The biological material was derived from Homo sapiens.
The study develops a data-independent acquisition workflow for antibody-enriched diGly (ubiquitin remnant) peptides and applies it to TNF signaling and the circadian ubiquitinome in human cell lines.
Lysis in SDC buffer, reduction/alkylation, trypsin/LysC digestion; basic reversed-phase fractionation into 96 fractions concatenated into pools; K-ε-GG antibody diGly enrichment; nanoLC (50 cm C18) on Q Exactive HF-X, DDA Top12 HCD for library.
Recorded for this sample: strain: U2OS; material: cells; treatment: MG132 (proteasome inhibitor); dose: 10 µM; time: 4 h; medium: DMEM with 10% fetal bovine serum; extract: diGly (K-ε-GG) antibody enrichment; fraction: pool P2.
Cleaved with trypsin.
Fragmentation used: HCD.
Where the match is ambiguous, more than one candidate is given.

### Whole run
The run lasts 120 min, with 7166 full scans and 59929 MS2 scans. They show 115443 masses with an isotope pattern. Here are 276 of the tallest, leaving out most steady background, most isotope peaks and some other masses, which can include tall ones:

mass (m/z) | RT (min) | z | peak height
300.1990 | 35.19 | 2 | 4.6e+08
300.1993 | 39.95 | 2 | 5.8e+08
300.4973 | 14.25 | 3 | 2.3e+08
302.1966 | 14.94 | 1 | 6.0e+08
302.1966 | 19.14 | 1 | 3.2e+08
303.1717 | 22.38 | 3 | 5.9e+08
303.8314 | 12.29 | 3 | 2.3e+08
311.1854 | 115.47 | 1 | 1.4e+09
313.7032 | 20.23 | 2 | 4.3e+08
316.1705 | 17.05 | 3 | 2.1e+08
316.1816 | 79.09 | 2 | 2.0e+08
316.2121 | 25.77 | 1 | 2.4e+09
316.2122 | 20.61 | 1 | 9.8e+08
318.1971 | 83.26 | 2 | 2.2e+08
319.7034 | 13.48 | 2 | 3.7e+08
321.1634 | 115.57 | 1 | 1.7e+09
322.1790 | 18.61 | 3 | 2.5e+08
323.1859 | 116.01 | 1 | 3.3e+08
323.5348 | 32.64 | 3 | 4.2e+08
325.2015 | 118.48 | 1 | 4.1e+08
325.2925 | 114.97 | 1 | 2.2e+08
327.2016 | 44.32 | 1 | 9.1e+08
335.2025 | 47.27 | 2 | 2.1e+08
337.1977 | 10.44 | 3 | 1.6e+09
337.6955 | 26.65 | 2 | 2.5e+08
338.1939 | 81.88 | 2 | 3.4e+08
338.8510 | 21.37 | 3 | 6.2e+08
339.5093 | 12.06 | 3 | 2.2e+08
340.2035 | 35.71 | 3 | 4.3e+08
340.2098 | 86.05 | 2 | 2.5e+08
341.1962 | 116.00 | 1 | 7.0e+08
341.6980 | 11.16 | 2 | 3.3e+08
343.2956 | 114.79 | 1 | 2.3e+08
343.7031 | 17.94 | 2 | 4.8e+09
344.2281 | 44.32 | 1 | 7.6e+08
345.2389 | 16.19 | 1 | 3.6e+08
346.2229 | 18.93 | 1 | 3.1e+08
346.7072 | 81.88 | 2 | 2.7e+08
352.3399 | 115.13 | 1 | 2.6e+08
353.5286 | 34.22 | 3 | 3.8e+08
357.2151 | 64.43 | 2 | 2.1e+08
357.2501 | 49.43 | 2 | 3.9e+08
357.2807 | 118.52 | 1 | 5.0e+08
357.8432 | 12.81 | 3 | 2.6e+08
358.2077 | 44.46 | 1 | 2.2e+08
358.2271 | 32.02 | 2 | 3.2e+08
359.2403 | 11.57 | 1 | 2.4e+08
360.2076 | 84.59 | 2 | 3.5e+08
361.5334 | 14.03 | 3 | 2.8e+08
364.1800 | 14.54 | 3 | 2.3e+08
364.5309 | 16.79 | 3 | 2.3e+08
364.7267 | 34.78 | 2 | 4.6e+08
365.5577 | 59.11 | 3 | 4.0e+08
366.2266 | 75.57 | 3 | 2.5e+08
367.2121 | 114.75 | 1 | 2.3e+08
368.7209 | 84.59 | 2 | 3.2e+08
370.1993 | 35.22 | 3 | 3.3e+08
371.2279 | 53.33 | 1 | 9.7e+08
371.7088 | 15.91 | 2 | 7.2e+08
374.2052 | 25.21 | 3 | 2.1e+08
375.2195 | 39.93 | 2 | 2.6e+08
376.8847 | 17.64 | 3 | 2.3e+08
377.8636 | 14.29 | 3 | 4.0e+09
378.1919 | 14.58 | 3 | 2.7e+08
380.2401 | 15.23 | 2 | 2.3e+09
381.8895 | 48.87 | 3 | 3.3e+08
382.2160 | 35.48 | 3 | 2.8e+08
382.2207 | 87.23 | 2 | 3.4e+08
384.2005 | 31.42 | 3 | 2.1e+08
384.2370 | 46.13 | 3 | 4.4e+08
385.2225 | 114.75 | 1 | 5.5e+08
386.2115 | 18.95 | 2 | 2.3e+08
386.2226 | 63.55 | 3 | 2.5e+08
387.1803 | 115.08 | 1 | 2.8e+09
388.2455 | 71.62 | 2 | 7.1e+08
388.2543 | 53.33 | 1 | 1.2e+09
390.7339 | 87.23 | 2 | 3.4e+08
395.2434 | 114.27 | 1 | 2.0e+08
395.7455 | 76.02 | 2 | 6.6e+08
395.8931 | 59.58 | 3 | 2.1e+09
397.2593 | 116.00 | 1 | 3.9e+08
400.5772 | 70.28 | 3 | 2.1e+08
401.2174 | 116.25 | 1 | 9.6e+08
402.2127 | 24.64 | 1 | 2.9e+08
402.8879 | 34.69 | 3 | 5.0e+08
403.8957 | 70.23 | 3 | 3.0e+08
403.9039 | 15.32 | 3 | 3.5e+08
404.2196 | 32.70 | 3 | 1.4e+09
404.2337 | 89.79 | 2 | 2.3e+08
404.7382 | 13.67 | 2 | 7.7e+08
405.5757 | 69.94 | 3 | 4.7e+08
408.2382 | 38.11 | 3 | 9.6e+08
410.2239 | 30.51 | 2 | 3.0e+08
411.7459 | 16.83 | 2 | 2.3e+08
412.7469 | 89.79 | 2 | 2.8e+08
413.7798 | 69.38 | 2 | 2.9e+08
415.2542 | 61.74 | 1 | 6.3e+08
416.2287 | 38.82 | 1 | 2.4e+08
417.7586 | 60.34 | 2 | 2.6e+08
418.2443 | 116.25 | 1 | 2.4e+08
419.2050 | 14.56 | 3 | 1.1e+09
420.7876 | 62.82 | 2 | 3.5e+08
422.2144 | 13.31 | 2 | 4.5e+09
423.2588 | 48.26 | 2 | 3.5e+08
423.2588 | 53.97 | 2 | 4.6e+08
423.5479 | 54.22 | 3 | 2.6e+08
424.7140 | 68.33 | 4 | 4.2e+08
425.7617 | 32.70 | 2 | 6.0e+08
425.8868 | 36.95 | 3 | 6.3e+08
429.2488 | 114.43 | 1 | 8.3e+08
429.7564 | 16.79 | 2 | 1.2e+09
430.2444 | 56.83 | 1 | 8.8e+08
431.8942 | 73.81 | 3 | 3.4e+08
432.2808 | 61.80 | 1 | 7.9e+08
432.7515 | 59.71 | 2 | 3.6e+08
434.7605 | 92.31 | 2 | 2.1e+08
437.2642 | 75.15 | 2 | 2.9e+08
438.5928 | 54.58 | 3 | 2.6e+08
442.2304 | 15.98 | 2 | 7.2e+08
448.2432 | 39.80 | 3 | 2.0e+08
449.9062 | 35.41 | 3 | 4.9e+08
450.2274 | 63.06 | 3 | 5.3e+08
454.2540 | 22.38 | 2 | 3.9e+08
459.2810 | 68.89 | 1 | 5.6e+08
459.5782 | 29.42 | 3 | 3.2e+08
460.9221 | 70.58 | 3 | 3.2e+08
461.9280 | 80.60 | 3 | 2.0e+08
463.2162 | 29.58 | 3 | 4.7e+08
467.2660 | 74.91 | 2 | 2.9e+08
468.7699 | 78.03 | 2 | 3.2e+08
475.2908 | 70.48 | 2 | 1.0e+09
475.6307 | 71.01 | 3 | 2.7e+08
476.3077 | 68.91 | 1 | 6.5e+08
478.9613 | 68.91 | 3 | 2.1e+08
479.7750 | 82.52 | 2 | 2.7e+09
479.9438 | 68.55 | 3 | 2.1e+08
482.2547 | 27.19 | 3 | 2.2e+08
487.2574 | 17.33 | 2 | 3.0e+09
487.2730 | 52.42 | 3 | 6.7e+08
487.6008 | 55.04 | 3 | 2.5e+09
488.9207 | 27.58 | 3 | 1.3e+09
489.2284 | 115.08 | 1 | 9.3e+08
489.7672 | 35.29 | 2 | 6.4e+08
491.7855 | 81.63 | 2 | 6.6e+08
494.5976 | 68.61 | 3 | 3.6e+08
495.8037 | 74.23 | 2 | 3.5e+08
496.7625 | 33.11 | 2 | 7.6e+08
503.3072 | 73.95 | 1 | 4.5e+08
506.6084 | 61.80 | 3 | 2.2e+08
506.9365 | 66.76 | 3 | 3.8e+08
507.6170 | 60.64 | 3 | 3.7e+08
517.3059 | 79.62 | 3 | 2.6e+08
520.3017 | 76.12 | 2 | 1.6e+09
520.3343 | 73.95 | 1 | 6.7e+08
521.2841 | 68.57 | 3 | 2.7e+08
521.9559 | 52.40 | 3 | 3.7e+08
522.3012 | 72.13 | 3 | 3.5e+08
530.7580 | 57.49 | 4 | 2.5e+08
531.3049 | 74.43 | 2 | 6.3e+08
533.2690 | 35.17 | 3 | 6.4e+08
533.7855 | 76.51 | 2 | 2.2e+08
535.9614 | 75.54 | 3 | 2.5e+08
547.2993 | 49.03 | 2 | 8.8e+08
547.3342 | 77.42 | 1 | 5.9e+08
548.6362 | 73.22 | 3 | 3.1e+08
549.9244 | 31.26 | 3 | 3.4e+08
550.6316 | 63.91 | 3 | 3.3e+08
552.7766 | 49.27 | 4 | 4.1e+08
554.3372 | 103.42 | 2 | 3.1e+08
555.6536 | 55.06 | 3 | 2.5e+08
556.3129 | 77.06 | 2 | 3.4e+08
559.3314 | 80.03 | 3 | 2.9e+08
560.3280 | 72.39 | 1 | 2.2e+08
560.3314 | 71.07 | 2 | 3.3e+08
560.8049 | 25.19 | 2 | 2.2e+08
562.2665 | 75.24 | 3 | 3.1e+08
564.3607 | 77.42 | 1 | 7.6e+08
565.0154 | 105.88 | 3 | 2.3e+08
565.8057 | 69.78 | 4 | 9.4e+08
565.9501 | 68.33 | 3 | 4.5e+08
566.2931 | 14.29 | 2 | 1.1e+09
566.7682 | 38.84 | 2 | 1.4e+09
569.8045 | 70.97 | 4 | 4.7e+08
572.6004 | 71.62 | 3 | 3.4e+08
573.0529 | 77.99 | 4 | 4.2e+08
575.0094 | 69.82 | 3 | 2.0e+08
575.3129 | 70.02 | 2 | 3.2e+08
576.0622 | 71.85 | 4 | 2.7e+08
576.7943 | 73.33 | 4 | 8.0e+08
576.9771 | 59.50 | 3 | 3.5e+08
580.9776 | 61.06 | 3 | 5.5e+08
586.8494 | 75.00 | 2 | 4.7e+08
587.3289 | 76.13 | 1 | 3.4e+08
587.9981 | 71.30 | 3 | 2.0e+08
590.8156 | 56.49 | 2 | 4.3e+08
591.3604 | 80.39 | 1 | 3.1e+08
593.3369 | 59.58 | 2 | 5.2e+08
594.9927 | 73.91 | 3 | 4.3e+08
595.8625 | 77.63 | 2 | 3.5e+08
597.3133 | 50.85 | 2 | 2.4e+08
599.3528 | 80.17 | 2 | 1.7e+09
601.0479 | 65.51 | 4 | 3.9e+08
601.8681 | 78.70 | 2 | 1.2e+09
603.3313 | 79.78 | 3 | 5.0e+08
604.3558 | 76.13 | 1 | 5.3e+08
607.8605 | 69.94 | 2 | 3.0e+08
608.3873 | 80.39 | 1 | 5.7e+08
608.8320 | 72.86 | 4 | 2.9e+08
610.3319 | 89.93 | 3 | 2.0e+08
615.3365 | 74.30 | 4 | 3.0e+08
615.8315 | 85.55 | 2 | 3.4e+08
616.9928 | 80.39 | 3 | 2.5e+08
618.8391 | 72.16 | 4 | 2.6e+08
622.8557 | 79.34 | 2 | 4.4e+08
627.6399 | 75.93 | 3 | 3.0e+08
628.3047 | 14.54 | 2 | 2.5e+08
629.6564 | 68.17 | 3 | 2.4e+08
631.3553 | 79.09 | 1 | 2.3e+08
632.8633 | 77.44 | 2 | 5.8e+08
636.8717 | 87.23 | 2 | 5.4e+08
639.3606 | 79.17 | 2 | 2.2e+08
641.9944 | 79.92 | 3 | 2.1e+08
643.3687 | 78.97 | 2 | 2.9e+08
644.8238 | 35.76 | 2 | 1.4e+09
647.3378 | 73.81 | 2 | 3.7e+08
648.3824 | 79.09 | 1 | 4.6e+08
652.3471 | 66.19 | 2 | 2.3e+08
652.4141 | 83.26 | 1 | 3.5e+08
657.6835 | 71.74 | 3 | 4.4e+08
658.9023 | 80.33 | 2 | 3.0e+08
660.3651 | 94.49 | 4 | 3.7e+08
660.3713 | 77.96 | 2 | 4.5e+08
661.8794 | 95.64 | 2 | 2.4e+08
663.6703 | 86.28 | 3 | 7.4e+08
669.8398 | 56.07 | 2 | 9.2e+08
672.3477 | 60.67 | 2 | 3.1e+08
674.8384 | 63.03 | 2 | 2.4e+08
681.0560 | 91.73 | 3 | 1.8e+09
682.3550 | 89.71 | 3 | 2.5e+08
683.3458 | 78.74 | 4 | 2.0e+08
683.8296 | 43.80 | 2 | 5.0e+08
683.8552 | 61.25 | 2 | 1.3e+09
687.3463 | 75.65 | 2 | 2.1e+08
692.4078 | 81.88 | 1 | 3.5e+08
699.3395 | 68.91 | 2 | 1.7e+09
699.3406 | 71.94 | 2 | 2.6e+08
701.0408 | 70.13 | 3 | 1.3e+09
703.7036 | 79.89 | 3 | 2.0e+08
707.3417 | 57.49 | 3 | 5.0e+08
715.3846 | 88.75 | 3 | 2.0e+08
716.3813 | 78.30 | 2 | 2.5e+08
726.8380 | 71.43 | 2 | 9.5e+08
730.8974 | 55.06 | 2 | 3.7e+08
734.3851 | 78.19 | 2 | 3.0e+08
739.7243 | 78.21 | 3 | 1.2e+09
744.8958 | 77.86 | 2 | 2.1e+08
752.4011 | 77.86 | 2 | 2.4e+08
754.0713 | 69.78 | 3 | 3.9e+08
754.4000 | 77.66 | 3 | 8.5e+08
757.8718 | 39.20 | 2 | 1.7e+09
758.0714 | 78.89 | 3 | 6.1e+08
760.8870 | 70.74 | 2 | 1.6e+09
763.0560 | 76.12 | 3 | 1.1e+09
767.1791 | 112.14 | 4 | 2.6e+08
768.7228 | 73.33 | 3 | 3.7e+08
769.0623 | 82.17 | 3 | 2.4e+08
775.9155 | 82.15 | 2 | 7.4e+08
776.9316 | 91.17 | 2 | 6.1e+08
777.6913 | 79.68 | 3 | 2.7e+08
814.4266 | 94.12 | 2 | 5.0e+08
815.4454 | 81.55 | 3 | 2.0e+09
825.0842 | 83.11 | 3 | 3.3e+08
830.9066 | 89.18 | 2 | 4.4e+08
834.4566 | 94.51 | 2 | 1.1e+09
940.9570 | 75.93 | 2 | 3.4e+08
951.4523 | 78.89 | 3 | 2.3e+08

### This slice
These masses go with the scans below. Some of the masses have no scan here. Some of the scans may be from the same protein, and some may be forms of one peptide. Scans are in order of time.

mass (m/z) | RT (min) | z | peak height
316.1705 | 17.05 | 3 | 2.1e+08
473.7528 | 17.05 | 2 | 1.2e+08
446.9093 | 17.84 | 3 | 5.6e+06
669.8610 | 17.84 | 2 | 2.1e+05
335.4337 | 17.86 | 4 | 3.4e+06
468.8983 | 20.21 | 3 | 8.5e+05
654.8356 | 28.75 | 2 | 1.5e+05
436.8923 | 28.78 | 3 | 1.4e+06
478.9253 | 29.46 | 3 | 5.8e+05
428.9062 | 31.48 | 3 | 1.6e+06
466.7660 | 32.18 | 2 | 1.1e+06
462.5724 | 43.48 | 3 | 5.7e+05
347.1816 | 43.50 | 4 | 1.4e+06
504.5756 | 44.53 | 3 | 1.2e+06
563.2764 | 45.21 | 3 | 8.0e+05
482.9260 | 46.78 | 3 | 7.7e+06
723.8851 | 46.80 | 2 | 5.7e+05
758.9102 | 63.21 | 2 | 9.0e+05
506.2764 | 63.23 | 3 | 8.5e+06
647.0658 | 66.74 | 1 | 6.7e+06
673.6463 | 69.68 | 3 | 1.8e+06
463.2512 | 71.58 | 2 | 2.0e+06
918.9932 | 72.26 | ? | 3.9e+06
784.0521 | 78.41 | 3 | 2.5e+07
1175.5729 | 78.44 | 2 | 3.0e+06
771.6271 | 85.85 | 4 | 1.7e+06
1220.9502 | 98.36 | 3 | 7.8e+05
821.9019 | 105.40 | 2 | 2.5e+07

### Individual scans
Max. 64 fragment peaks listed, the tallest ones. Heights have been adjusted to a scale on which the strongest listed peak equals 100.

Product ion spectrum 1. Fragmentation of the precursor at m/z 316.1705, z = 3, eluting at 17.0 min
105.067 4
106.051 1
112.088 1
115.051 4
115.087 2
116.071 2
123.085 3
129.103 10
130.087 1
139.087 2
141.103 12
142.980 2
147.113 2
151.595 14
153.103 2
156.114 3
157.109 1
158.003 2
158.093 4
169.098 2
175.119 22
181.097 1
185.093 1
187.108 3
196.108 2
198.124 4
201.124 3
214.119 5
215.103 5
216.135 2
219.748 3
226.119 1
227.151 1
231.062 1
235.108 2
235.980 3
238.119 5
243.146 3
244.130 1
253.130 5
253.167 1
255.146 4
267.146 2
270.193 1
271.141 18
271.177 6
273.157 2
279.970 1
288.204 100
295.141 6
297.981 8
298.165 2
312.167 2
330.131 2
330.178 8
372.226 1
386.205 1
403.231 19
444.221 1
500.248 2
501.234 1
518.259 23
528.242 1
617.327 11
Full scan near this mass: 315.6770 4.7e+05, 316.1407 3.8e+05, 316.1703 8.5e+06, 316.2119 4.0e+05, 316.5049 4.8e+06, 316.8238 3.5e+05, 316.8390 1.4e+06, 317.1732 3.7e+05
Peak assignments: {"y1": 175.119, "y2": 288.204, "y3": 403.231, "y4": 518.259, "y5": 617.327, "b2": 330.178, "y1-H2O": 157.109, "y1-NH3": 158.093, "y2-H2O": 270.193, "y2-NH3": 271.177, "y3-NH3": 386.205, "y4-H2O": 500.248, "y4-NH3": 501.234, "b2-H2O": 312.167, "internal VD-CO": 187.108, "internal VD": 215.103, "internal DD": 231.062, "internal VDD": 330.131, "immonium R-NH3": 112.088}
Assignment: SK(gg)VDDLR (0.99)
Source protein: 26S proteasome regulatory subunit 4 (PSMC1, P62191)

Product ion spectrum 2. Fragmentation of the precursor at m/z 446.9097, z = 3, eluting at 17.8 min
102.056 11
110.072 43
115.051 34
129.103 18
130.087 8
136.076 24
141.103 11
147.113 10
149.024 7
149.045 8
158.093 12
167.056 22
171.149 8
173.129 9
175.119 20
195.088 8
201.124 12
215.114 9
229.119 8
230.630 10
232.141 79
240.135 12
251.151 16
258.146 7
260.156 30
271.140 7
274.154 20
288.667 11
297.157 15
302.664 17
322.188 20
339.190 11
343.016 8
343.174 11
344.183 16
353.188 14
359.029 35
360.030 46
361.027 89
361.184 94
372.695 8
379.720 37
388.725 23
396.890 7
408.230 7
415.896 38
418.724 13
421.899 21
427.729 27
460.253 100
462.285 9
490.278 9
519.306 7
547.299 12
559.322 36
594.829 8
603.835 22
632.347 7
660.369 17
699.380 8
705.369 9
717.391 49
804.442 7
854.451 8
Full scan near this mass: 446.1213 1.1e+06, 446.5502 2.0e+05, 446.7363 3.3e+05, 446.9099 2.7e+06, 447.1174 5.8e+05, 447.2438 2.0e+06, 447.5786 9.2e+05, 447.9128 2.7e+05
Peak assignments: {"y1": 175.119, "y2": 232.141, "y3": 361.184, "y4": 460.253, "y4 2+": 230.630, "y5": 559.322, "y6": 660.369, "y7": 717.391, "y8": 854.451, "y8 2+": 427.729, "y1-NH3": 158.093, "y2-NH3": 215.114, "y3-H2O": 343.174, "y7-H2O": 699.380, "y8-H2O 2+": 418.724, "b4-H2O 2+": 302.664, "a1": 102.056, "internal TV-CO": 173.129, "internal HG": 195.088, "internal TV": 201.124, "internal VE": 229.119, "internal GTV-H2O": 240.135, "internal LH": 251.151, "internal GTV": 258.146, "immonium H": 110.072}
Assignment: EK(gg)LHGTVVEGR (0.99)
Source protein: RNA binding protein fox-1 homolog 2 (RBFOX2, O43251) (or a close relative)

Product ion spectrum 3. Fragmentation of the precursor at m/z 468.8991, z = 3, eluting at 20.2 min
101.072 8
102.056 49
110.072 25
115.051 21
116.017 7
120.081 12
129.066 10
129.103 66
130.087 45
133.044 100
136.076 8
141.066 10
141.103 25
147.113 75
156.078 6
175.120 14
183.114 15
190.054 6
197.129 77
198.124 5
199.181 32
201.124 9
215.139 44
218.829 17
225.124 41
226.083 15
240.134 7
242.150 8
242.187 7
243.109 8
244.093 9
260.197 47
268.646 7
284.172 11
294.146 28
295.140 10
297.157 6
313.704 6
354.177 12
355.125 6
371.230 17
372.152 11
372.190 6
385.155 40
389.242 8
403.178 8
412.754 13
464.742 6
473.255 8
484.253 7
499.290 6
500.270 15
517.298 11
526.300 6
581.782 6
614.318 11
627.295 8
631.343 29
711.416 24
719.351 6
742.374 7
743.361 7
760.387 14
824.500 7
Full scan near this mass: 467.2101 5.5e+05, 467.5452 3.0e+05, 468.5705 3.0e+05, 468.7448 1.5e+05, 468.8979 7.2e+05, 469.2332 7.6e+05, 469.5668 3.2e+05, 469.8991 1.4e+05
Peak assignments: {"y1": 147.113, "y2": 260.197, "y3": 389.242, "y4": 517.298, "y5": 631.343, "y6": 760.387, "y8 2+": 581.782, "y1-H2O": 129.103, "y1-NH3": 130.087, "y2-H2O": 242.187, "y3-H2O": 371.230, "y4-H2O": 499.290, "y4-NH3": 500.270, "y5-NH3": 614.318, "y6-H2O": 742.374, "y6-NH3": 743.361, "b2-H2O": 225.124, "b3-H2O": 385.155, "b4-H2O": 627.295, "a1": 102.056, "a2": 215.139, "internal EN-H2O": 226.083, "internal NQ": 243.109, "internal EN": 244.093, "internal K(gg)E-H2O": 354.177, "internal ENQ": 372.152, "internal K(gg)E": 372.190, "internal C(cam)K(gg)": 403.178, "immonium Q": 101.072, "immonium C(cam)": 133.044}
Assignment: ELC(cam)K(gg)ENQELK (0.99)
Source protein: Calcium-binding and coiled-coil domain-containing protein 2 (CALCOCO2, Q13137)

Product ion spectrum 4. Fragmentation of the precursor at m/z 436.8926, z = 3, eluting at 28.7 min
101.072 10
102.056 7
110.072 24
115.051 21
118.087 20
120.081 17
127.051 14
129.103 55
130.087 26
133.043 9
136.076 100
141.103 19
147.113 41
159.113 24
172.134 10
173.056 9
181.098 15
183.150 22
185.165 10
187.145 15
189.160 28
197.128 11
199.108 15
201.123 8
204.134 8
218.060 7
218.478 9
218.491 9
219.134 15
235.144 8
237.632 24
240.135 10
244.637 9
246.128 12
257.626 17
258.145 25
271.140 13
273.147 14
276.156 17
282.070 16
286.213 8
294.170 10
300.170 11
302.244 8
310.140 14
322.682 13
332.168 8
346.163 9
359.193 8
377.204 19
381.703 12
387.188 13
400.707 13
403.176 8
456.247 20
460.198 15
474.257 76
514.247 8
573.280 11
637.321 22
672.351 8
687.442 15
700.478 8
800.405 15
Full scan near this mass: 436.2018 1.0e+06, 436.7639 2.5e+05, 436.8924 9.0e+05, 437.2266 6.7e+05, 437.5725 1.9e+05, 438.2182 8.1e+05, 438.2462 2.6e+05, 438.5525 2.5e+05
Peak assignments: {"y1": 147.113, "y2": 276.156, "y3": 377.204, "y4": 474.257, "y4 2+": 237.632, "y5": 637.321, "b2": 218.060, "b3": 460.198, "b4": 573.280, "b5": 672.351, "y1-H2O": 129.103, "y1-NH3": 130.087, "y2-H2O": 258.145, "y3-H2O": 359.193, "y4-H2O": 456.247, "a1": 133.043, "immonium E": 102.056, "immonium Y": 136.076}
Assignment: C(cam)GK(gg)IVYPTEK (0.99)
Source protein: LIM and SH3 domain protein 1 (LASP1, Q14847)

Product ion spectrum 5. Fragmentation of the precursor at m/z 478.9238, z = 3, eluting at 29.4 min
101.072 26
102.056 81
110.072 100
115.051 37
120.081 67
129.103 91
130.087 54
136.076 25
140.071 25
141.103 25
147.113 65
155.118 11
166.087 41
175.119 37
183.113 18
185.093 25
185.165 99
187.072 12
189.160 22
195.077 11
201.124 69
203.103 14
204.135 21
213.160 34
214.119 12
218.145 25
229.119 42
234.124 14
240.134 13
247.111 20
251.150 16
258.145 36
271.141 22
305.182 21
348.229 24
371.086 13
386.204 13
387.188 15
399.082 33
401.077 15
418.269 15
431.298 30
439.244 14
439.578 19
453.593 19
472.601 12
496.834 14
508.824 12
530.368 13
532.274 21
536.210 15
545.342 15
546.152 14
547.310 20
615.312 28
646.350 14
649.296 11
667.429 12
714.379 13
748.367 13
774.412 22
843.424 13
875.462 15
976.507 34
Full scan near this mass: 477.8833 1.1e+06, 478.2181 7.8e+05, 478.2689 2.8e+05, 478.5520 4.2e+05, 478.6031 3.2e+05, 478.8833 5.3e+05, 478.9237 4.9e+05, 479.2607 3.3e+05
Peak assignments: {"y1": 175.119, "y4": 532.274, "y5": 774.412, "y6": 875.462, "y7": 976.507, "b2": 213.160, "y3-NH3": 386.204, "a2": 185.165, "immonium E": 102.056}
Assignment: VIVM(ox)TTK(gg)EVER (0.90)
Source protein: Tyrosine-protein phosphatase non-receptor type 11 (PTPN11, Q06124)

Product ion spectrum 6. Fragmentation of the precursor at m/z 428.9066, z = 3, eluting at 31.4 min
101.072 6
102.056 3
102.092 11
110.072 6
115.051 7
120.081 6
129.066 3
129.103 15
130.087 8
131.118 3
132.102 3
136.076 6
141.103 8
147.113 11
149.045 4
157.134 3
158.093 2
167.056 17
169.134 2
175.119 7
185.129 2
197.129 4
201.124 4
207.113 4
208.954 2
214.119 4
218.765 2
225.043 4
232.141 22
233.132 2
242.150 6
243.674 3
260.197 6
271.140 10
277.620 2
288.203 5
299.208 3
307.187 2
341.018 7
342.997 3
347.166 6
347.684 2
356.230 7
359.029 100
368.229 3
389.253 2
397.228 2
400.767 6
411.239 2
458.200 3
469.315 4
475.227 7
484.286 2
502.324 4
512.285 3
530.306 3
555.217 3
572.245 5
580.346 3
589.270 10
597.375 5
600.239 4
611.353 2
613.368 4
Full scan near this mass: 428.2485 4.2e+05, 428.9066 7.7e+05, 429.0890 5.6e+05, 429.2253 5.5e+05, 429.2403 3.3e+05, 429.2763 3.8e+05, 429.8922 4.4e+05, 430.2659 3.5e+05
Peak assignments: {"y1": 175.119, "y2": 232.141, "y3": 347.166, "y4": 475.227, "y5": 589.270, "b2": 356.230, "b3": 469.315, "b4": 597.375, "y1-NH3": 158.093, "y4-NH3": 458.200, "y5-NH3": 572.245, "b4-NH3": 580.346, "immonium Q": 101.072}
Assignment: LK(gg)LQVNQDGR (0.99)
Source protein: 1-phosphatidylinositol 4,5-bisphosphate phosphodiesterase beta-3 (PLCB3, Q01970)

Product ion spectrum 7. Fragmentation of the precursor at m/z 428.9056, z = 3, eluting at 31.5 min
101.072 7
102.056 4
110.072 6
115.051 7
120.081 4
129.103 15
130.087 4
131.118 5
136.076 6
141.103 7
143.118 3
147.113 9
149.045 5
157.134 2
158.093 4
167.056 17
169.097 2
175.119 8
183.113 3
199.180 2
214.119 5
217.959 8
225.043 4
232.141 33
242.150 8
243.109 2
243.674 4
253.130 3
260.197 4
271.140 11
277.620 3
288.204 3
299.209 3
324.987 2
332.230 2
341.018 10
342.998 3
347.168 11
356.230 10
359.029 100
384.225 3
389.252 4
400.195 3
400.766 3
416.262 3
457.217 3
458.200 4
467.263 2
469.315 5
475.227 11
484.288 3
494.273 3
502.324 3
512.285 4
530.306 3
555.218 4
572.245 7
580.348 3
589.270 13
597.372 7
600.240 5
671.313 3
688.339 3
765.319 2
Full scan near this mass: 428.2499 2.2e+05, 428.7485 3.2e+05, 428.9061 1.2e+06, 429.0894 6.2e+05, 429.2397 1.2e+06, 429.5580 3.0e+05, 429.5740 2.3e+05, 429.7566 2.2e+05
The same precursor as scan 6 and at about the same time. Shared peaks include that scan's b2, b3, b4, y1, y2, y3, y4 and y5.
Peak assignments: {"y1": 175.119, "y2": 232.141, "y3": 347.168, "y4": 475.227, "y5": 589.270, "y6": 688.339, "b2": 356.230, "b3": 469.315, "b4": 597.372, "y1-NH3": 158.093, "y4-H2O": 457.217, "y4-NH3": 458.200, "y5-NH3": 572.245, "y6-NH3": 671.313, "b4-NH3": 580.348, "internal K(gg)LQ": 484.288, "immonium Q": 101.072}
Assignment: LK(gg)LQVNQDGR (0.99)
Source protein: 1-phosphatidylinositol 4,5-bisphosphate phosphodiesterase beta-3 (PLCB3, Q01970)

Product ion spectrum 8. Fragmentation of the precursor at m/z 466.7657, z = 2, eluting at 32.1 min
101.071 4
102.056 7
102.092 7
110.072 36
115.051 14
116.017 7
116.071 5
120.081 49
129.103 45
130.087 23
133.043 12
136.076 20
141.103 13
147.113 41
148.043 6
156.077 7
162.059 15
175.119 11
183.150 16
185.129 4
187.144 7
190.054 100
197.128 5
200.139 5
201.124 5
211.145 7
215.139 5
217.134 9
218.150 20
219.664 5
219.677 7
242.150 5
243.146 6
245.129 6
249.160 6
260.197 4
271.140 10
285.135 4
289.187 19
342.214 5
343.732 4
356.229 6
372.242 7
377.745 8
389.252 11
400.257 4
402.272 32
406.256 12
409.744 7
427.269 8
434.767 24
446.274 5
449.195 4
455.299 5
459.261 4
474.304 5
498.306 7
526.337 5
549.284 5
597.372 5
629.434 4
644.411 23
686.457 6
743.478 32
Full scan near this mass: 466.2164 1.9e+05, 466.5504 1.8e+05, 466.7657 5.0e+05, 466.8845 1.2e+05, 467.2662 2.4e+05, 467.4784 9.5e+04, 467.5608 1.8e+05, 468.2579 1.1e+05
Peak assignments: {"y1": 147.113, "y2": 218.150, "y3": 289.187, "y4": 402.272, "y5": 644.411, "y6": 743.478, "y6 2+": 372.242, "b1": 190.054, "y1-H2O": 129.103, "y1-NH3": 130.087, "y2-H2O": 200.139, "y2-NH3": 201.124, "a1": 162.059, "p-CH4SO 2+": 434.767, "internal K(gg)LA": 427.269, "internal VK(gg)L": 455.299, "internal K(gg)LAA": 498.306, "internal VK(gg)LA": 526.337}
Assignment: (ac)-M(ox)VK(gg)LAAK (0.99)
Source protein: Intraflagellar transport protein 27 homolog (IFT27, Q9BW83)

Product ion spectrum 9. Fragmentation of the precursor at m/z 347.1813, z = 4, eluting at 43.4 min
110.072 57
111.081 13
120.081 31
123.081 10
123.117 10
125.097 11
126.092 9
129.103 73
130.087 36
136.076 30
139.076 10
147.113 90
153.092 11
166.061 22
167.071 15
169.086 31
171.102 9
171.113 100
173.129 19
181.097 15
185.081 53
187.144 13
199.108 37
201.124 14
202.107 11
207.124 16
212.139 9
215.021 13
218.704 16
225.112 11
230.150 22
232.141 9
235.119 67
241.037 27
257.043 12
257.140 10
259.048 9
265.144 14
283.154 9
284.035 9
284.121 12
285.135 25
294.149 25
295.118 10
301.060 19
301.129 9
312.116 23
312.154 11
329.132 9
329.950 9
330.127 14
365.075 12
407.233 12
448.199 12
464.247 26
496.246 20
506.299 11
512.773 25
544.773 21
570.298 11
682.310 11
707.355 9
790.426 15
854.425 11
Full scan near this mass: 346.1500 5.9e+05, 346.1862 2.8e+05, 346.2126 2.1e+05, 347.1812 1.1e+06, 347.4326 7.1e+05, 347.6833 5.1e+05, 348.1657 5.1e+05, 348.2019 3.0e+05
Peak assignments: {"y1": 147.113, "y2": 294.149, "y3": 407.233, "y4": 570.298, "y5": 707.355, "y6": 854.425, "y7 2+": 496.246, "y8 2+": 544.773, "y1-H2O": 129.103, "y1-NH3": 130.087, "y2-CH4SO": 230.150, "y4-CH4SO": 506.299, "y6-CH4SO": 790.426, "y7-CH4SO 2+": 464.247, "y8-CH4SO 2+": 512.773, "internal FHY": 448.199, "internal PHFHY": 682.310, "immonium H": 110.072, "immonium F": 120.081, "immonium Y": 136.076}
Assignment: VPTPHFHYIM(ox)K (0.99)
Source protein: Ectonucleotide pyrophosphatase/phosphodiesterase family member 5 (ENPP5, Q9UJA9)

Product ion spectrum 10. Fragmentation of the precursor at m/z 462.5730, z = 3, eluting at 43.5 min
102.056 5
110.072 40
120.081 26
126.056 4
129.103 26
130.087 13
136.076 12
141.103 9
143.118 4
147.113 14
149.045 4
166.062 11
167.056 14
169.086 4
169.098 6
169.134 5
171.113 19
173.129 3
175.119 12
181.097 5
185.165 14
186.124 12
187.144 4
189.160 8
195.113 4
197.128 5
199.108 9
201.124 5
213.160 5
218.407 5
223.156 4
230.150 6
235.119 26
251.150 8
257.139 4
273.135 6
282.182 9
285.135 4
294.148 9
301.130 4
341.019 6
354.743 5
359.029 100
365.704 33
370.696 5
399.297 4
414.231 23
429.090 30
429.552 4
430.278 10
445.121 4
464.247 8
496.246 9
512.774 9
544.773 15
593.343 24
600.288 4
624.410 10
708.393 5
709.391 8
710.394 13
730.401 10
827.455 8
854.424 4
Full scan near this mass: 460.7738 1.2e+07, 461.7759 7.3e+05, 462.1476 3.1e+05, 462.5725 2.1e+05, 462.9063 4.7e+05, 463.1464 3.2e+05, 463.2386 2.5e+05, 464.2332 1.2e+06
Same neutral mass as scan 9, in a different charge state and at about the same time. Recurring here: that scan's y1, y2, y6, y7 2+ and y8 2+.
Peak assignments: {"y1": 147.113, "y2": 294.148, "y6": 854.424, "y7 2+": 496.246, "y8 2+": 544.773, "y10 3+": 429.552, "b2": 197.128, "y1-H2O": 129.103, "y1-NH3": 130.087, "y2-CH4SO": 230.150, "y7-CH4SO 2+": 464.247, "y8-CH4SO 2+": 512.774, "a2": 169.134, "immonium H": 110.072, "immonium F": 120.081, "immonium Y": 136.076}
Assignment: VPTPHFHYIM(ox)K (0.99)
Source protein: Ectonucleotide pyrophosphatase/phosphodiesterase family member 5 (ENPP5, Q9UJA9)

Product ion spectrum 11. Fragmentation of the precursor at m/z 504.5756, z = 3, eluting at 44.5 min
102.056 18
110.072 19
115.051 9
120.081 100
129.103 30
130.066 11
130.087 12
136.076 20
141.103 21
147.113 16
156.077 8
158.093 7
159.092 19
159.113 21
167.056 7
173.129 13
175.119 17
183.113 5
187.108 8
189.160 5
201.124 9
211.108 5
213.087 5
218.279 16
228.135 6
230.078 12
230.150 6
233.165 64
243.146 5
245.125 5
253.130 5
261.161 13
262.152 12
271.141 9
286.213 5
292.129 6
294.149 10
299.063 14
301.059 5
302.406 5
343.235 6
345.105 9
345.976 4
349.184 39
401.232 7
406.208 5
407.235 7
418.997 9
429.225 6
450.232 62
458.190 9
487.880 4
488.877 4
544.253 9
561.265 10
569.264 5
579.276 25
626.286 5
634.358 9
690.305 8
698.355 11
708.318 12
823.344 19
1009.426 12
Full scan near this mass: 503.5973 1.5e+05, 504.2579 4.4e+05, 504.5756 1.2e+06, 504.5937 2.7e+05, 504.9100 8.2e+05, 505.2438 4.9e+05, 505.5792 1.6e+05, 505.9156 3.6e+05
Peak assignments: {"y1": 175.119, "y2": 262.152, "y3": 349.184, "y4": 450.232, "y5": 579.276, "y6": 708.318, "y7": 823.344, "y8": 1009.426, "y9 2+": 626.286, "b2": 261.161, "y1-NH3": 158.093, "y2-NH3": 245.125, "y5-H2O": 561.265, "y6-H2O": 690.305, "a2": 233.165, "internal K(gg)W-CO": 401.232, "internal K(gg)W": 429.225, "internal K(gg)WD": 544.253, "immonium E": 102.056, "immonium F": 120.081, "immonium W": 159.092}
Assignment: FIK(gg)WDEETSSR (0.99)
Source protein: 1-phosphatidylinositol 4,5-bisphosphate phosphodiesterase beta-3 (PLCB3, Q01970)

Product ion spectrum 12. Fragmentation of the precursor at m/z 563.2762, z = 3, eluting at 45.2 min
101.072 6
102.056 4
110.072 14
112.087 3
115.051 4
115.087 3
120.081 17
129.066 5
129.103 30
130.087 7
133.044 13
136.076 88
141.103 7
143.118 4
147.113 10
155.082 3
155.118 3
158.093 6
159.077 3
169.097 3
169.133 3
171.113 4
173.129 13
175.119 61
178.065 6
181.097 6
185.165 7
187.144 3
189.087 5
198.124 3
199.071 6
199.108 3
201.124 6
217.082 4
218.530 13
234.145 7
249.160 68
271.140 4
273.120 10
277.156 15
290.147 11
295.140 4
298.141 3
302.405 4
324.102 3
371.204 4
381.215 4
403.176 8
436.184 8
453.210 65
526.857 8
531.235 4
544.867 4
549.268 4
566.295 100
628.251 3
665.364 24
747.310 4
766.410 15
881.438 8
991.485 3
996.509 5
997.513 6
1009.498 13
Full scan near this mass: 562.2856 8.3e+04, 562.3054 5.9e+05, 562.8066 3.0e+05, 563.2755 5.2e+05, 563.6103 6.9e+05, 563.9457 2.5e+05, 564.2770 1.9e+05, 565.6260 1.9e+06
Peak assignments: {"y1": 175.119, "y2": 290.147, "y3": 453.210, "y4": 566.295, "y5": 665.364, "y6": 766.410, "y7": 881.438, "y9": 1009.498, "b2": 277.156, "y1-NH3": 158.093, "y2-NH3": 273.120, "y3-NH3": 436.184, "y4-NH3": 549.268, "y9-H2O": 991.485, "a2": 249.160, "internal GA-CO": 101.072, "internal GA": 129.066, "internal TV-CO": 173.129, "internal DT-CO": 189.087, "internal DT-H2O": 199.071, "internal TV": 201.124, "internal DT": 217.082, "internal YC(cam)": 324.102, "internal K(gg)GA": 371.204, "internal C(cam)K(gg)": 403.176, "internal C(cam)K(gg)GA": 531.235, "immonium R-NH3": 112.087, "immonium C(cam)": 133.044, "immonium Y": 136.076}
Assignment: LYC(cam)K(gg)GADTVIYDR (0.99)
Source protein: Phospholipid-transporting ATPase IA (ATP8A1, Q9Y2Q0)

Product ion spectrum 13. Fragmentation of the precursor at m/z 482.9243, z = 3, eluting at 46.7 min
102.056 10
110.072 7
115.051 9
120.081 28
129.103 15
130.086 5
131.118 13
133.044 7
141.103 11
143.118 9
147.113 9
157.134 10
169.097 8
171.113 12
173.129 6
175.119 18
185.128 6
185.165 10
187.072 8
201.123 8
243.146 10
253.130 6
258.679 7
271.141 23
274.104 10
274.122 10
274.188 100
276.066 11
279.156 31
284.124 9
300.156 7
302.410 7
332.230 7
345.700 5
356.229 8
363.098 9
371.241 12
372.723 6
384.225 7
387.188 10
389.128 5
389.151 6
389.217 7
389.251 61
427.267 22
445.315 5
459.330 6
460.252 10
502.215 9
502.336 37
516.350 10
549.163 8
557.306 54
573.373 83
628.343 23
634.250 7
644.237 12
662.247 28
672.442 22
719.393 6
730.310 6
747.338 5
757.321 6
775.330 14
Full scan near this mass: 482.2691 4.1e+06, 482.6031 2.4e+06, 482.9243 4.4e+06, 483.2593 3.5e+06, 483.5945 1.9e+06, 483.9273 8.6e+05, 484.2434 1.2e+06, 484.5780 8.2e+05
Peak assignments: {"y1": 147.113, "y2": 389.251, "y3": 502.336, "y4": 573.373, "y5": 672.442, "b2": 274.122, "b3": 389.151, "b6": 662.247, "b7": 775.330, "y1-H2O": 129.103, "y1-NH3": 130.086, "y2-H2O": 371.241, "b6-H2O": 644.237, "b7-H2O": 757.321, "a6": 634.250, "a7": 747.338, "internal SGE": 274.104, "internal GEL": 300.156, "internal C(cam)DS": 363.098, "internal SGEL": 387.188, "internal AIK(gg)": 427.267, "immonium E": 102.056, "immonium C(cam)": 133.044}
Assignment: LC(cam)DSGELVAIK(gg)K (0.99)
Source protein: Glycogen synthase kinase-3 beta (GSK3B, P49841)

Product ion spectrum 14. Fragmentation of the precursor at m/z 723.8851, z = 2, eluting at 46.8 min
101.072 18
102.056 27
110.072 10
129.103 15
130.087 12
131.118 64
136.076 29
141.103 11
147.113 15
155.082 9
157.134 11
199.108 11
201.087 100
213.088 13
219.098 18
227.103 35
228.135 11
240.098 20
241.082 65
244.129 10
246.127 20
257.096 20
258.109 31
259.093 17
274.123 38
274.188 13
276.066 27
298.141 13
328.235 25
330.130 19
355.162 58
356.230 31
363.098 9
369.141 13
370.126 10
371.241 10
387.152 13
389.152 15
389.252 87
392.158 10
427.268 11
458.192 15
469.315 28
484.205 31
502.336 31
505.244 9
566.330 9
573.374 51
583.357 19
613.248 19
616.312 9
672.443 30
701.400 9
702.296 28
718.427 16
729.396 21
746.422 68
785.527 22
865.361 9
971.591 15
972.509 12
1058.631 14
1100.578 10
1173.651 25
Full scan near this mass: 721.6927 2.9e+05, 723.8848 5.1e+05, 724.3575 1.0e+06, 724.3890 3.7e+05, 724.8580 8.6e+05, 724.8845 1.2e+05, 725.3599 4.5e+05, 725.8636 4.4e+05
The same neutral mass as scan 13, at another charge and at about the same time. Recurring here: scan 13's b2, b3, y1, y2, y3, y4 and y5.
Peak assignments: {"y1": 147.113, "y2": 389.252, "y3": 502.336, "y4": 573.374, "y5": 672.443, "y6": 785.527, "y8": 971.591, "y9": 1058.631, "y10": 1173.651, "b2": 274.123, "b3": 389.152, "y1-H2O": 129.103, "y1-NH3": 130.087, "y2-H2O": 371.241, "a2": 246.127, "internal C(cam)DS": 363.098, "internal AIK(gg)": 427.268, "immonium E": 102.056}
Assignment: LC(cam)DSGELVAIK(gg)K (0.99)
Source protein: Glycogen synthase kinase-3 beta (GSK3B, P49841)

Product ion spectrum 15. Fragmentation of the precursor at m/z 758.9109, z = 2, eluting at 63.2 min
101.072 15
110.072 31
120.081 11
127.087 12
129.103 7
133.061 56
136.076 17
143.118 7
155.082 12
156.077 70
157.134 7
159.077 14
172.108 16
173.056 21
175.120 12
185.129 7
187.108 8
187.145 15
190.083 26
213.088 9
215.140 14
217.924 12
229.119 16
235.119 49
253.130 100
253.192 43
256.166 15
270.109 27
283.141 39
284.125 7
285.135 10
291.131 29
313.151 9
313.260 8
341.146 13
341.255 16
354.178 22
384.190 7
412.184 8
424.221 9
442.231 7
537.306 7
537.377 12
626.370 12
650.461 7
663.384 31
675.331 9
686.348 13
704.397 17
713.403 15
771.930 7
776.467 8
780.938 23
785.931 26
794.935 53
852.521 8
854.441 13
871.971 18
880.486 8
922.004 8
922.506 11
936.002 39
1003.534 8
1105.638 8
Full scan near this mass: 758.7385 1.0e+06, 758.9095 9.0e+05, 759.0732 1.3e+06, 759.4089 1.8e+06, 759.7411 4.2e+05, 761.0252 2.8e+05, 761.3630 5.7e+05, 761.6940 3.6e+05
Peak assignments: {"y1": 156.077, "y2": 253.130, "y3": 354.178, "y6": 663.384, "y7": 776.467, "y9": 1105.638, "b2": 155.082, "b3": 270.109, "b4": 341.146, "b5": 412.184, "b8": 854.441, "y2-H2O": 235.119, "a2": 127.087, "a4": 313.151, "a5": 384.190, "internal PDA": 284.125, "immonium H": 110.072}
Assignment: GPDAASK(gg)LPLVTPH (0.99)
Source protein: 26S proteasome regulatory subunit 4 (PSMC1, P62191)

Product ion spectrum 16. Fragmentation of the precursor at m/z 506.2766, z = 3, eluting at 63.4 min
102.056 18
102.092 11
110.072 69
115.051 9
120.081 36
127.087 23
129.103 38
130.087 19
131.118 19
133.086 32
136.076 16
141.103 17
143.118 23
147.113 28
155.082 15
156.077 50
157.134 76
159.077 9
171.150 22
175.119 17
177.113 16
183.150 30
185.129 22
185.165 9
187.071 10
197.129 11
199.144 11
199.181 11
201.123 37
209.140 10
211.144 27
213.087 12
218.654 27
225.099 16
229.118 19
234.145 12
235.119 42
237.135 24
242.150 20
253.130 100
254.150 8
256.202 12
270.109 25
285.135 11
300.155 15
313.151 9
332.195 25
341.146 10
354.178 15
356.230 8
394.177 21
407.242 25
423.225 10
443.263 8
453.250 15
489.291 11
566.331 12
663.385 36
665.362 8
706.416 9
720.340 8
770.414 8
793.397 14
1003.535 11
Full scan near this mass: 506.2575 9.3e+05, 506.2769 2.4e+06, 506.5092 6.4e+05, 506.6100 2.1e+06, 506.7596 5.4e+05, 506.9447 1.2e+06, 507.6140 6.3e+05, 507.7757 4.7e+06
The same neutral mass as scan 15, at another charge and at about the same time. Shared peaks include that scan's b2, b3, b4, y1, y2, y3 and y6.
Peak assignments: {"y1": 156.077, "y2": 253.130, "y3": 354.178, "y4": 453.250, "y5": 566.331, "y6": 663.385, "y6 2+": 332.195, "b2": 155.082, "b3": 270.109, "b4": 341.146, "y2-H2O": 235.119, "b5-H2O": 394.177, "a2": 127.087, "a4": 313.151, "internal SK(gg)L": 443.263, "immonium H": 110.072}
Assignment: GPDAASK(gg)LPLVTPH (0.99)
Source protein: 26S proteasome regulatory subunit 4 (PSMC1, P62191)

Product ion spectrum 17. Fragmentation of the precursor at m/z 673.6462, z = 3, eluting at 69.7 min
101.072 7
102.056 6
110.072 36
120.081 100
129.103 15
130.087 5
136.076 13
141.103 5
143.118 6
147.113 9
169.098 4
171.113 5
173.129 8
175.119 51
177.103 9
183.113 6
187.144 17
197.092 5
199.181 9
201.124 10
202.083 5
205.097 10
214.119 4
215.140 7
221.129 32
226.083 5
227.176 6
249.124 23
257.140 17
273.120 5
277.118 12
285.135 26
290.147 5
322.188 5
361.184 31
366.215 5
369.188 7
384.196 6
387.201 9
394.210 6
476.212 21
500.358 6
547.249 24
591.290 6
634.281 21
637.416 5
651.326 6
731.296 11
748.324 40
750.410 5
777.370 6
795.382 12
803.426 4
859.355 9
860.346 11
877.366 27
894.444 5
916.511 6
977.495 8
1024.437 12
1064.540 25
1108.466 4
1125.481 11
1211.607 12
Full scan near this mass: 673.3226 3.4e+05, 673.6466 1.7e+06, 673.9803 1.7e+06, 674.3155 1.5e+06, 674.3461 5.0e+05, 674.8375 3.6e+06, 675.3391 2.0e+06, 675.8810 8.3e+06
Peak assignments: {"y1": 175.119, "y2": 290.147, "y3": 361.184, "y4": 476.212, "y5": 547.249, "y6": 634.281, "y7": 748.324, "y8": 877.366, "y9": 1024.437, "y10": 1125.481, "b3": 387.201, "b5": 591.290, "b7": 795.382, "b8": 894.444, "y2-NH3": 273.120, "y7-NH3": 731.296, "y8-H2O": 859.355, "y8-NH3": 860.346, "y10-NH3": 1108.466, "b3-H2O": 369.188, "b7-H2O": 777.370, "b9-H2O": 977.495, "internal VT-CO": 173.129, "internal GF-CO": 177.103, "internal VT-H2O": 183.113, "internal VT": 201.124, "internal NS": 202.083, "internal GF": 205.097, "internal TF-CO": 221.129, "internal TF": 249.124, "internal FE": 277.118, "immonium E": 102.056, "immonium F": 120.081}
Assignment: GSK(gg)GFGFVTFENSADADR (0.99)
Source protein: RNA binding protein fox-1 homolog 2 (RBFOX2, O43251) (or a close relative)

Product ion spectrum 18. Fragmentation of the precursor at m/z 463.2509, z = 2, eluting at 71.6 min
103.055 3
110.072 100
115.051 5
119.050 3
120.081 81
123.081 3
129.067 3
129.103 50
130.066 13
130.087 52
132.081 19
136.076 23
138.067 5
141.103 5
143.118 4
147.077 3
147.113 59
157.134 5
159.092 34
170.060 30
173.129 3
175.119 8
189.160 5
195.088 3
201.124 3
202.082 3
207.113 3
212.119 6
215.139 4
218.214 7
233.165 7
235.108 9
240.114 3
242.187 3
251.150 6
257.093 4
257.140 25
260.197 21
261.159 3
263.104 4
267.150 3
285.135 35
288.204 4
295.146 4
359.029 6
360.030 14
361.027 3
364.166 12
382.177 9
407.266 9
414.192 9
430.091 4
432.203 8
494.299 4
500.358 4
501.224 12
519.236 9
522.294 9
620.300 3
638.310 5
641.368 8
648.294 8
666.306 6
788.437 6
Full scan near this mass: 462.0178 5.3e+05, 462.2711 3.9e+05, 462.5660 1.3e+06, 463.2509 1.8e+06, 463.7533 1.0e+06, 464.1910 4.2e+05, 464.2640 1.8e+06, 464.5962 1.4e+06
Peak assignments: {"y1": 147.113, "y2": 260.197, "y3": 407.266, "y4": 494.299, "y5": 641.368, "y6": 788.437, "b2": 285.135, "b3": 432.203, "b4": 519.236, "b5": 666.306, "y1-H2O": 129.103, "y1-NH3": 130.087, "y2-H2O": 242.187, "b3-H2O": 414.192, "b4-H2O": 501.224, "b5-H2O": 648.294, "a2": 257.140, "a5": 638.310, "internal FS-CO": 207.113, "internal FL-CO": 233.165, "internal FS": 235.108, "internal FL": 261.159, "internal FF-CO": 267.150, "internal FF": 295.146, "internal FFS-H2O": 364.166, "internal FFS": 382.177, "immonium H": 110.072, "immonium F": 120.081}
Assignment: HFFSFLK (0.99)
Source protein: Protein MMS22-like (MMS22L, Q6ZRQ5)

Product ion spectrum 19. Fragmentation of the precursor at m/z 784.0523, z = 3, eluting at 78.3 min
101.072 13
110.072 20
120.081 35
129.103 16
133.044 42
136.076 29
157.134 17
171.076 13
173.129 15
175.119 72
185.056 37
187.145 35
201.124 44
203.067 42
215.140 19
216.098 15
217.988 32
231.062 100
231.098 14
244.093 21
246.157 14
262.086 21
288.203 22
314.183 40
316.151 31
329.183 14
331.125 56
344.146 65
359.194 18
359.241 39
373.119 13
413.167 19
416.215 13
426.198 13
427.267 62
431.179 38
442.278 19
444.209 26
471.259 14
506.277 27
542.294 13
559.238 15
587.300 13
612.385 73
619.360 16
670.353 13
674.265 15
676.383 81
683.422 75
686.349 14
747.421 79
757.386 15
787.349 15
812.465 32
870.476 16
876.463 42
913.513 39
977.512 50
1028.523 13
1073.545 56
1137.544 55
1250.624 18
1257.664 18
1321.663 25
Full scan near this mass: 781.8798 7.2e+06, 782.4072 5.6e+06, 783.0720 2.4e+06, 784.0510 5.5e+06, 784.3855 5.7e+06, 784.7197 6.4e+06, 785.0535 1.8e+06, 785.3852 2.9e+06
Peak assignments: {"y1": 175.119, "y2": 288.203, "y3": 359.241, "y4": 506.277, "y5": 619.360, "y6": 676.383, "y7": 747.421, "y8": 876.463, "y9": 977.512, "y10": 1137.544, "y11": 1250.624, "y12": 1321.663, "b2": 231.062, "b3": 344.146, "b4": 431.179, "b6": 559.238, "b7": 674.265, "b8": 787.349, "y4-CH4SO": 442.278, "y6-CH4SO": 612.385, "y7-CH4SO": 683.422, "y8-CH4SO": 812.465, "y9-CH4SO": 913.513, "y10-CH4SO": 1073.545, "y12-CH4SO": 1257.664, "b4-H2O": 413.167, "a2": 203.067, "a3": 316.151, "internal LS-CO": 173.129, "internal LS": 201.124, "internal SGA": 216.098, "internal TE": 231.098, "internal GAD": 244.093, "internal C(cam)T": 262.086, "internal K(gg)A": 314.183, "internal LSGA": 329.183, "internal SGAD": 331.125, "internal IK(gg)A": 427.267, "internal DIK(gg)": 471.259, "internal ADIK(gg)": 542.294, "internal K(gg)AIC(cam)": 587.300, "immonium C(cam)": 133.044}
Assignment: DDLSGADIK(gg)AIC(cam)TEAGLM(ox)ALR (0.99)
Source protein: 26S proteasome regulatory subunit 4 (PSMC1, P62191)

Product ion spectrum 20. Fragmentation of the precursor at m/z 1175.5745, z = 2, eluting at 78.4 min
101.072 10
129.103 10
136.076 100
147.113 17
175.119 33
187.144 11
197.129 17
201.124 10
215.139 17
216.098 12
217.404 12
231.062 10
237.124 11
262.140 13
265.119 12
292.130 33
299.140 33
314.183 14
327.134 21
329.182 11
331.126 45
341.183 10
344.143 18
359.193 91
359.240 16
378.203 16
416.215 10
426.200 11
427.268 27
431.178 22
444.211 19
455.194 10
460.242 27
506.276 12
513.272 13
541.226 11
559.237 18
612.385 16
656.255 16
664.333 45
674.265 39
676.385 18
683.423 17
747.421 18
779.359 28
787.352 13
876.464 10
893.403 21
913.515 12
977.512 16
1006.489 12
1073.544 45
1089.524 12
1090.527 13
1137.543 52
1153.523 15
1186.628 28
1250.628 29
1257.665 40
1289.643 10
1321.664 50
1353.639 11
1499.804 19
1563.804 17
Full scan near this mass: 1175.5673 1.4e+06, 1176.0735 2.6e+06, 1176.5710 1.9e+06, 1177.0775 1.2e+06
Same neutral mass as scan 19, at another charge and at about the same time. Recurring here: scan 19's y4, y6, y7, y8, y9, y10, y11 and y12.
Peak assignments: {"y1": 175.119, "y3": 359.240, "y4": 506.276, "y6": 676.385, "y7": 747.421, "y8": 876.464, "y9": 977.512, "y10": 1137.543, "y11": 1250.628, "y12": 1321.664, "y13": 1563.804, "b2": 231.062, "b3": 344.143, "b4": 431.178, "b6": 559.237, "b7": 674.265, "b8": 787.352, "y6-CH4SO": 612.385, "y7-CH4SO": 683.423, "y9-CH4SO": 913.515, "y10-CH4SO": 1073.544, "y11-CH4SO": 1186.628, "y12-CH4SO": 1257.665, "y13-CH4SO": 1499.804, "b6-H2O": 541.226, "b7-H2O": 656.255, "internal SGA": 216.098, "internal LSGA": 329.182, "internal SGAD": 331.126, "internal IK(gg)A": 427.268}
Assignment: DDLSGADIK(gg)AIC(cam)TEAGLM(ox)ALR (0.99)
Source protein: 26S proteasome regulatory subunit 4 (PSMC1, P62191)

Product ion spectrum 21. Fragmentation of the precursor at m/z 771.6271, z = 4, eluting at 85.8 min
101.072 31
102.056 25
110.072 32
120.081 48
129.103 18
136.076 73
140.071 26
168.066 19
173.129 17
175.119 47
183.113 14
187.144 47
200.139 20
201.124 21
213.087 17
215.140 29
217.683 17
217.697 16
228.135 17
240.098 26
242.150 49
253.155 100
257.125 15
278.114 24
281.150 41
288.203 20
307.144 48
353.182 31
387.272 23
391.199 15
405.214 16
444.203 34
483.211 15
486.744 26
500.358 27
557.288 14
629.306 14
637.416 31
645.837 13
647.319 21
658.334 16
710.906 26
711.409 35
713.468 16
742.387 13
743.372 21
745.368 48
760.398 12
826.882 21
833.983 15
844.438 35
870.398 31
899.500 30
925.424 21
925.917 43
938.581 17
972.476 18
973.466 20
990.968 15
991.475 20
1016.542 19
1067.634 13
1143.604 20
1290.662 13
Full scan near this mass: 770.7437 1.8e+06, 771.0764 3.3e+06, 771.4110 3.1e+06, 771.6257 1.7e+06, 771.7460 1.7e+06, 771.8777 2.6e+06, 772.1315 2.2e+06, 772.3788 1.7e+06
Peak assignments: {"y2": 307.144, "y3": 444.203, "y4": 557.288, "y5": 658.334, "y6": 745.368, "y7": 844.438, "y9": 1143.604, "y10": 1290.662, "y10 2+": 645.837, "y13 2+": 826.882, "y14 2+": 870.398, "y16 2+": 990.968, "b2": 257.125, "b5": 647.319, "b6": 760.398, "y1-H2O": 129.103, "y15-H2O 2+": 925.424, "y15-NH3 2+": 925.917, "b2-NH3": 240.098, "b3-NH3": 353.182, "b5-H2O": 629.306, "b6-H2O": 742.387, "b6-NH3": 743.372, "b8-H2O": 972.476, "b8-NH3": 973.466, "a1": 101.072, "internal TL-CO": 187.144, "internal NL-CO": 200.139, "internal TL": 215.140, "internal NL": 228.135, "internal QL": 242.150, "internal YN": 278.114, "internal LYN": 391.199, "internal QLY": 405.214, "immonium E": 102.056, "immonium H": 110.072, "immonium F": 120.081, "immonium Y": 136.076, "y16 2+ 13C": 991.475}
Assignment: QQLYNLETLLQSSC(cam)DFGK(gg)VSTLHC(cam)K (0.99)
Source protein: Protein MMS22-like (MMS22L, Q6ZRQ5)

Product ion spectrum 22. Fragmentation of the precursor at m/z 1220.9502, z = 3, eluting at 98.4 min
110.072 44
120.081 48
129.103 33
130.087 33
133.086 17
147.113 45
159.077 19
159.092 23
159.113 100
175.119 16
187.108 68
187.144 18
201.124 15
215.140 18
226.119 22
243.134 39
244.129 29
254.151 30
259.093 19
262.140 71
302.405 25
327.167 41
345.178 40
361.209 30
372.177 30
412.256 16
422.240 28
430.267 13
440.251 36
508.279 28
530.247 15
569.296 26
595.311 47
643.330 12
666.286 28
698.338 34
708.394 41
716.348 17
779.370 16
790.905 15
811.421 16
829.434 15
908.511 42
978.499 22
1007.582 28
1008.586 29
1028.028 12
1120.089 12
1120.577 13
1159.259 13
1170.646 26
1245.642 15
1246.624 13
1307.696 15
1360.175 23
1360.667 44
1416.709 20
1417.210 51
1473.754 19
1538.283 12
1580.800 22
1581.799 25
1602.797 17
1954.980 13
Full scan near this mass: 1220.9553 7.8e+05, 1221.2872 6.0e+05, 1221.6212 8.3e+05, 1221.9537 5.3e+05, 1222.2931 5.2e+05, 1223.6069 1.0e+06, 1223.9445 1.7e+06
Peak assignments: {"y1": 147.113, "y2": 262.140, "y3": 361.209, "y4": 508.279, "y5": 595.311, "y6": 708.394, "y8": 908.511, "y9": 1007.582, "y10": 1170.646, "y11": 1307.696, "y14": 1580.800, "y14 2+": 790.905, "y18": 1954.980, "y25 2+": 1360.175, "y26 2+": 1416.709, "b2": 187.108, "b3": 244.129, "b4": 345.178, "b7": 716.348, "b8": 829.434, "y1-H2O": 129.103, "y1-NH3": 130.087, "b3-H2O": 226.119, "b4-H2O": 327.167, "b5-H2O": 440.251, "b6-H2O": 569.296, "b7-H2O": 698.338, "b8-H2O": 811.421, "a2": 159.113, "internal GT": 159.077, "internal TL-CO": 187.144, "internal SI": 201.124, "internal TL": 215.140, "internal LE": 243.134, "internal EE": 259.093, "internal LEE": 372.177, "immonium H": 110.072, "immonium F": 120.081, "y9 13C": 1008.586, "y25 2+ 13C": 1360.667, "y26 2+ 13C": 1417.210, "y14 13C": 1581.799}
Assignment: SVGTLEEIIDDNHAIVSTSVGSEHYVSILSFVDK (0.99)
Source protein: 26S proteasome regulatory subunit 4 (PSMC1, P62191)

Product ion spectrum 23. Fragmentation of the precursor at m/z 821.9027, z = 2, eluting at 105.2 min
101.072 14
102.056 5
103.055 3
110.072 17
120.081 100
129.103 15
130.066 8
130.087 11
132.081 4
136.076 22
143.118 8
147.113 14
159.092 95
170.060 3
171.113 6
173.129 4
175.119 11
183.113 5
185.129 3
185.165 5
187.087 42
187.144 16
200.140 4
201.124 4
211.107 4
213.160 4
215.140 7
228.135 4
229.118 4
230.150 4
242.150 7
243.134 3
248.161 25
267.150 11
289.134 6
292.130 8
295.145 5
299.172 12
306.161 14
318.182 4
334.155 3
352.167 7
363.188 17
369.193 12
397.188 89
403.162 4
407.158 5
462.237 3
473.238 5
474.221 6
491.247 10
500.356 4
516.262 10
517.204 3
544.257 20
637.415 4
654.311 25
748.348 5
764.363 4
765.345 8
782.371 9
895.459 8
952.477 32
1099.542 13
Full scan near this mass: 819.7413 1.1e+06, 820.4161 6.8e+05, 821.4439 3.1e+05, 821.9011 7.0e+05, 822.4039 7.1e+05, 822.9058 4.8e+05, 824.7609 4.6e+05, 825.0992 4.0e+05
Peak assignments: -
Assignment: none found

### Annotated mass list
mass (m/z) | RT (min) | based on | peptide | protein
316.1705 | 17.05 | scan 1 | SK(gg)VDDLR | PSMC1
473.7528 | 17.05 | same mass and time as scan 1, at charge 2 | SK(gg)VDDLR | PSMC1
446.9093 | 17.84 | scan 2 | EK(gg)LHGTVVEGR | RBFOX2 (or a close relative)
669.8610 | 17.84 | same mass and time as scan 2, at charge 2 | EK(gg)LHGTVVEGR | RBFOX2 (or a close relative)
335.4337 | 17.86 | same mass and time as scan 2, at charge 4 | EK(gg)LHGTVVEGR | RBFOX2 (or a close relative)
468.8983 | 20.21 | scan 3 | ELC(cam)K(gg)ENQELK | CALCOCO2
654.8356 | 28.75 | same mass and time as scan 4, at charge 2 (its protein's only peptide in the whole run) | C(cam)GK(gg)IVYPTEK | LASP1 (rests on one peptide)
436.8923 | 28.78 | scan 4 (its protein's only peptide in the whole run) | C(cam)GK(gg)IVYPTEK | LASP1 (rests on one peptide)
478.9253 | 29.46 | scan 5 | VIVM(ox)TTK(gg)EVER | PTPN11
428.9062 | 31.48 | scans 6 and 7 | LK(gg)LQVNQDGR | PLCB3
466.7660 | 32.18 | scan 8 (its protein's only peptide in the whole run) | (ac)-M(ox)VK(gg)LAAK | IFT27 (rests on one peptide)
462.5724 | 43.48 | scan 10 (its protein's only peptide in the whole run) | VPTPHFHYIM(ox)K | ENPP5 (rests on one peptide)
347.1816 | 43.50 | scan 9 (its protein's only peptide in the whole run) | VPTPHFHYIM(ox)K | ENPP5 (rests on one peptide)
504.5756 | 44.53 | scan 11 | FIK(gg)WDEETSSR | PLCB3
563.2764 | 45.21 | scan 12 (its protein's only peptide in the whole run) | LYC(cam)K(gg)GADTVIYDR | ATP8A1 (rests on one peptide)
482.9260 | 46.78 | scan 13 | LC(cam)DSGELVAIK(gg)K | GSK3B
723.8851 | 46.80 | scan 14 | LC(cam)DSGELVAIK(gg)K | GSK3B
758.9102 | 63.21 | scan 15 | GPDAASK(gg)LPLVTPH | PSMC1
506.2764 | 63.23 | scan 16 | GPDAASK(gg)LPLVTPH | PSMC1
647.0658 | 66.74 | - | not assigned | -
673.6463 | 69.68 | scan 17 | GSK(gg)GFGFVTFENSADADR | RBFOX2 (or a close relative)
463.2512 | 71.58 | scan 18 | HFFSFLK | MMS22L
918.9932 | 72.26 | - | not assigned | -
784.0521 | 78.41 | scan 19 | DDLSGADIK(gg)AIC(cam)TEAGLM(ox)ALR | PSMC1
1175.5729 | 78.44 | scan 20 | DDLSGADIK(gg)AIC(cam)TEAGLM(ox)ALR | PSMC1
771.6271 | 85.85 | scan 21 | QQLYNLETLLQSSC(cam)DFGK(gg)VSTLHC(cam)K | MMS22L
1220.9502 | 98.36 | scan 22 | SVGTLEEIIDDNHAIVSTSVGSEHYVSILSFVDK | PSMC1
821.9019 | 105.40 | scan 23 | not assigned | -

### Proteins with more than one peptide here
- Scans 1, 15, 16, 19, 20 and 22: 4 peptides of 26S proteasome regulatory subunit 4 (PSMC1, P62191). These scans cover residues 42-55, 97-103, 108-141 and 388-408 of its 440 residues.
- Scans 2 and 17: 2 peptides of RNA binding protein fox-1 homolog 2 (RBFOX2, O43251). These scans cover residues 158-175 and 178-188 of its 390 residues. Each could also come from a close relative.
- Scans 6, 7 and 11: 2 peptides of 1-phosphatidylinositol 4,5-bisphosphate phosphodiesterase beta-3 (PLCB3, Q01970). These scans cover residues 28-38 and 160-169 of its 1234 residues.
- Scans 18 and 21: 2 peptides of Protein MMS22-like (MMS22L, Q6ZRQ5). These scans cover residues 98-122 and 720-726 of its 1243 residues.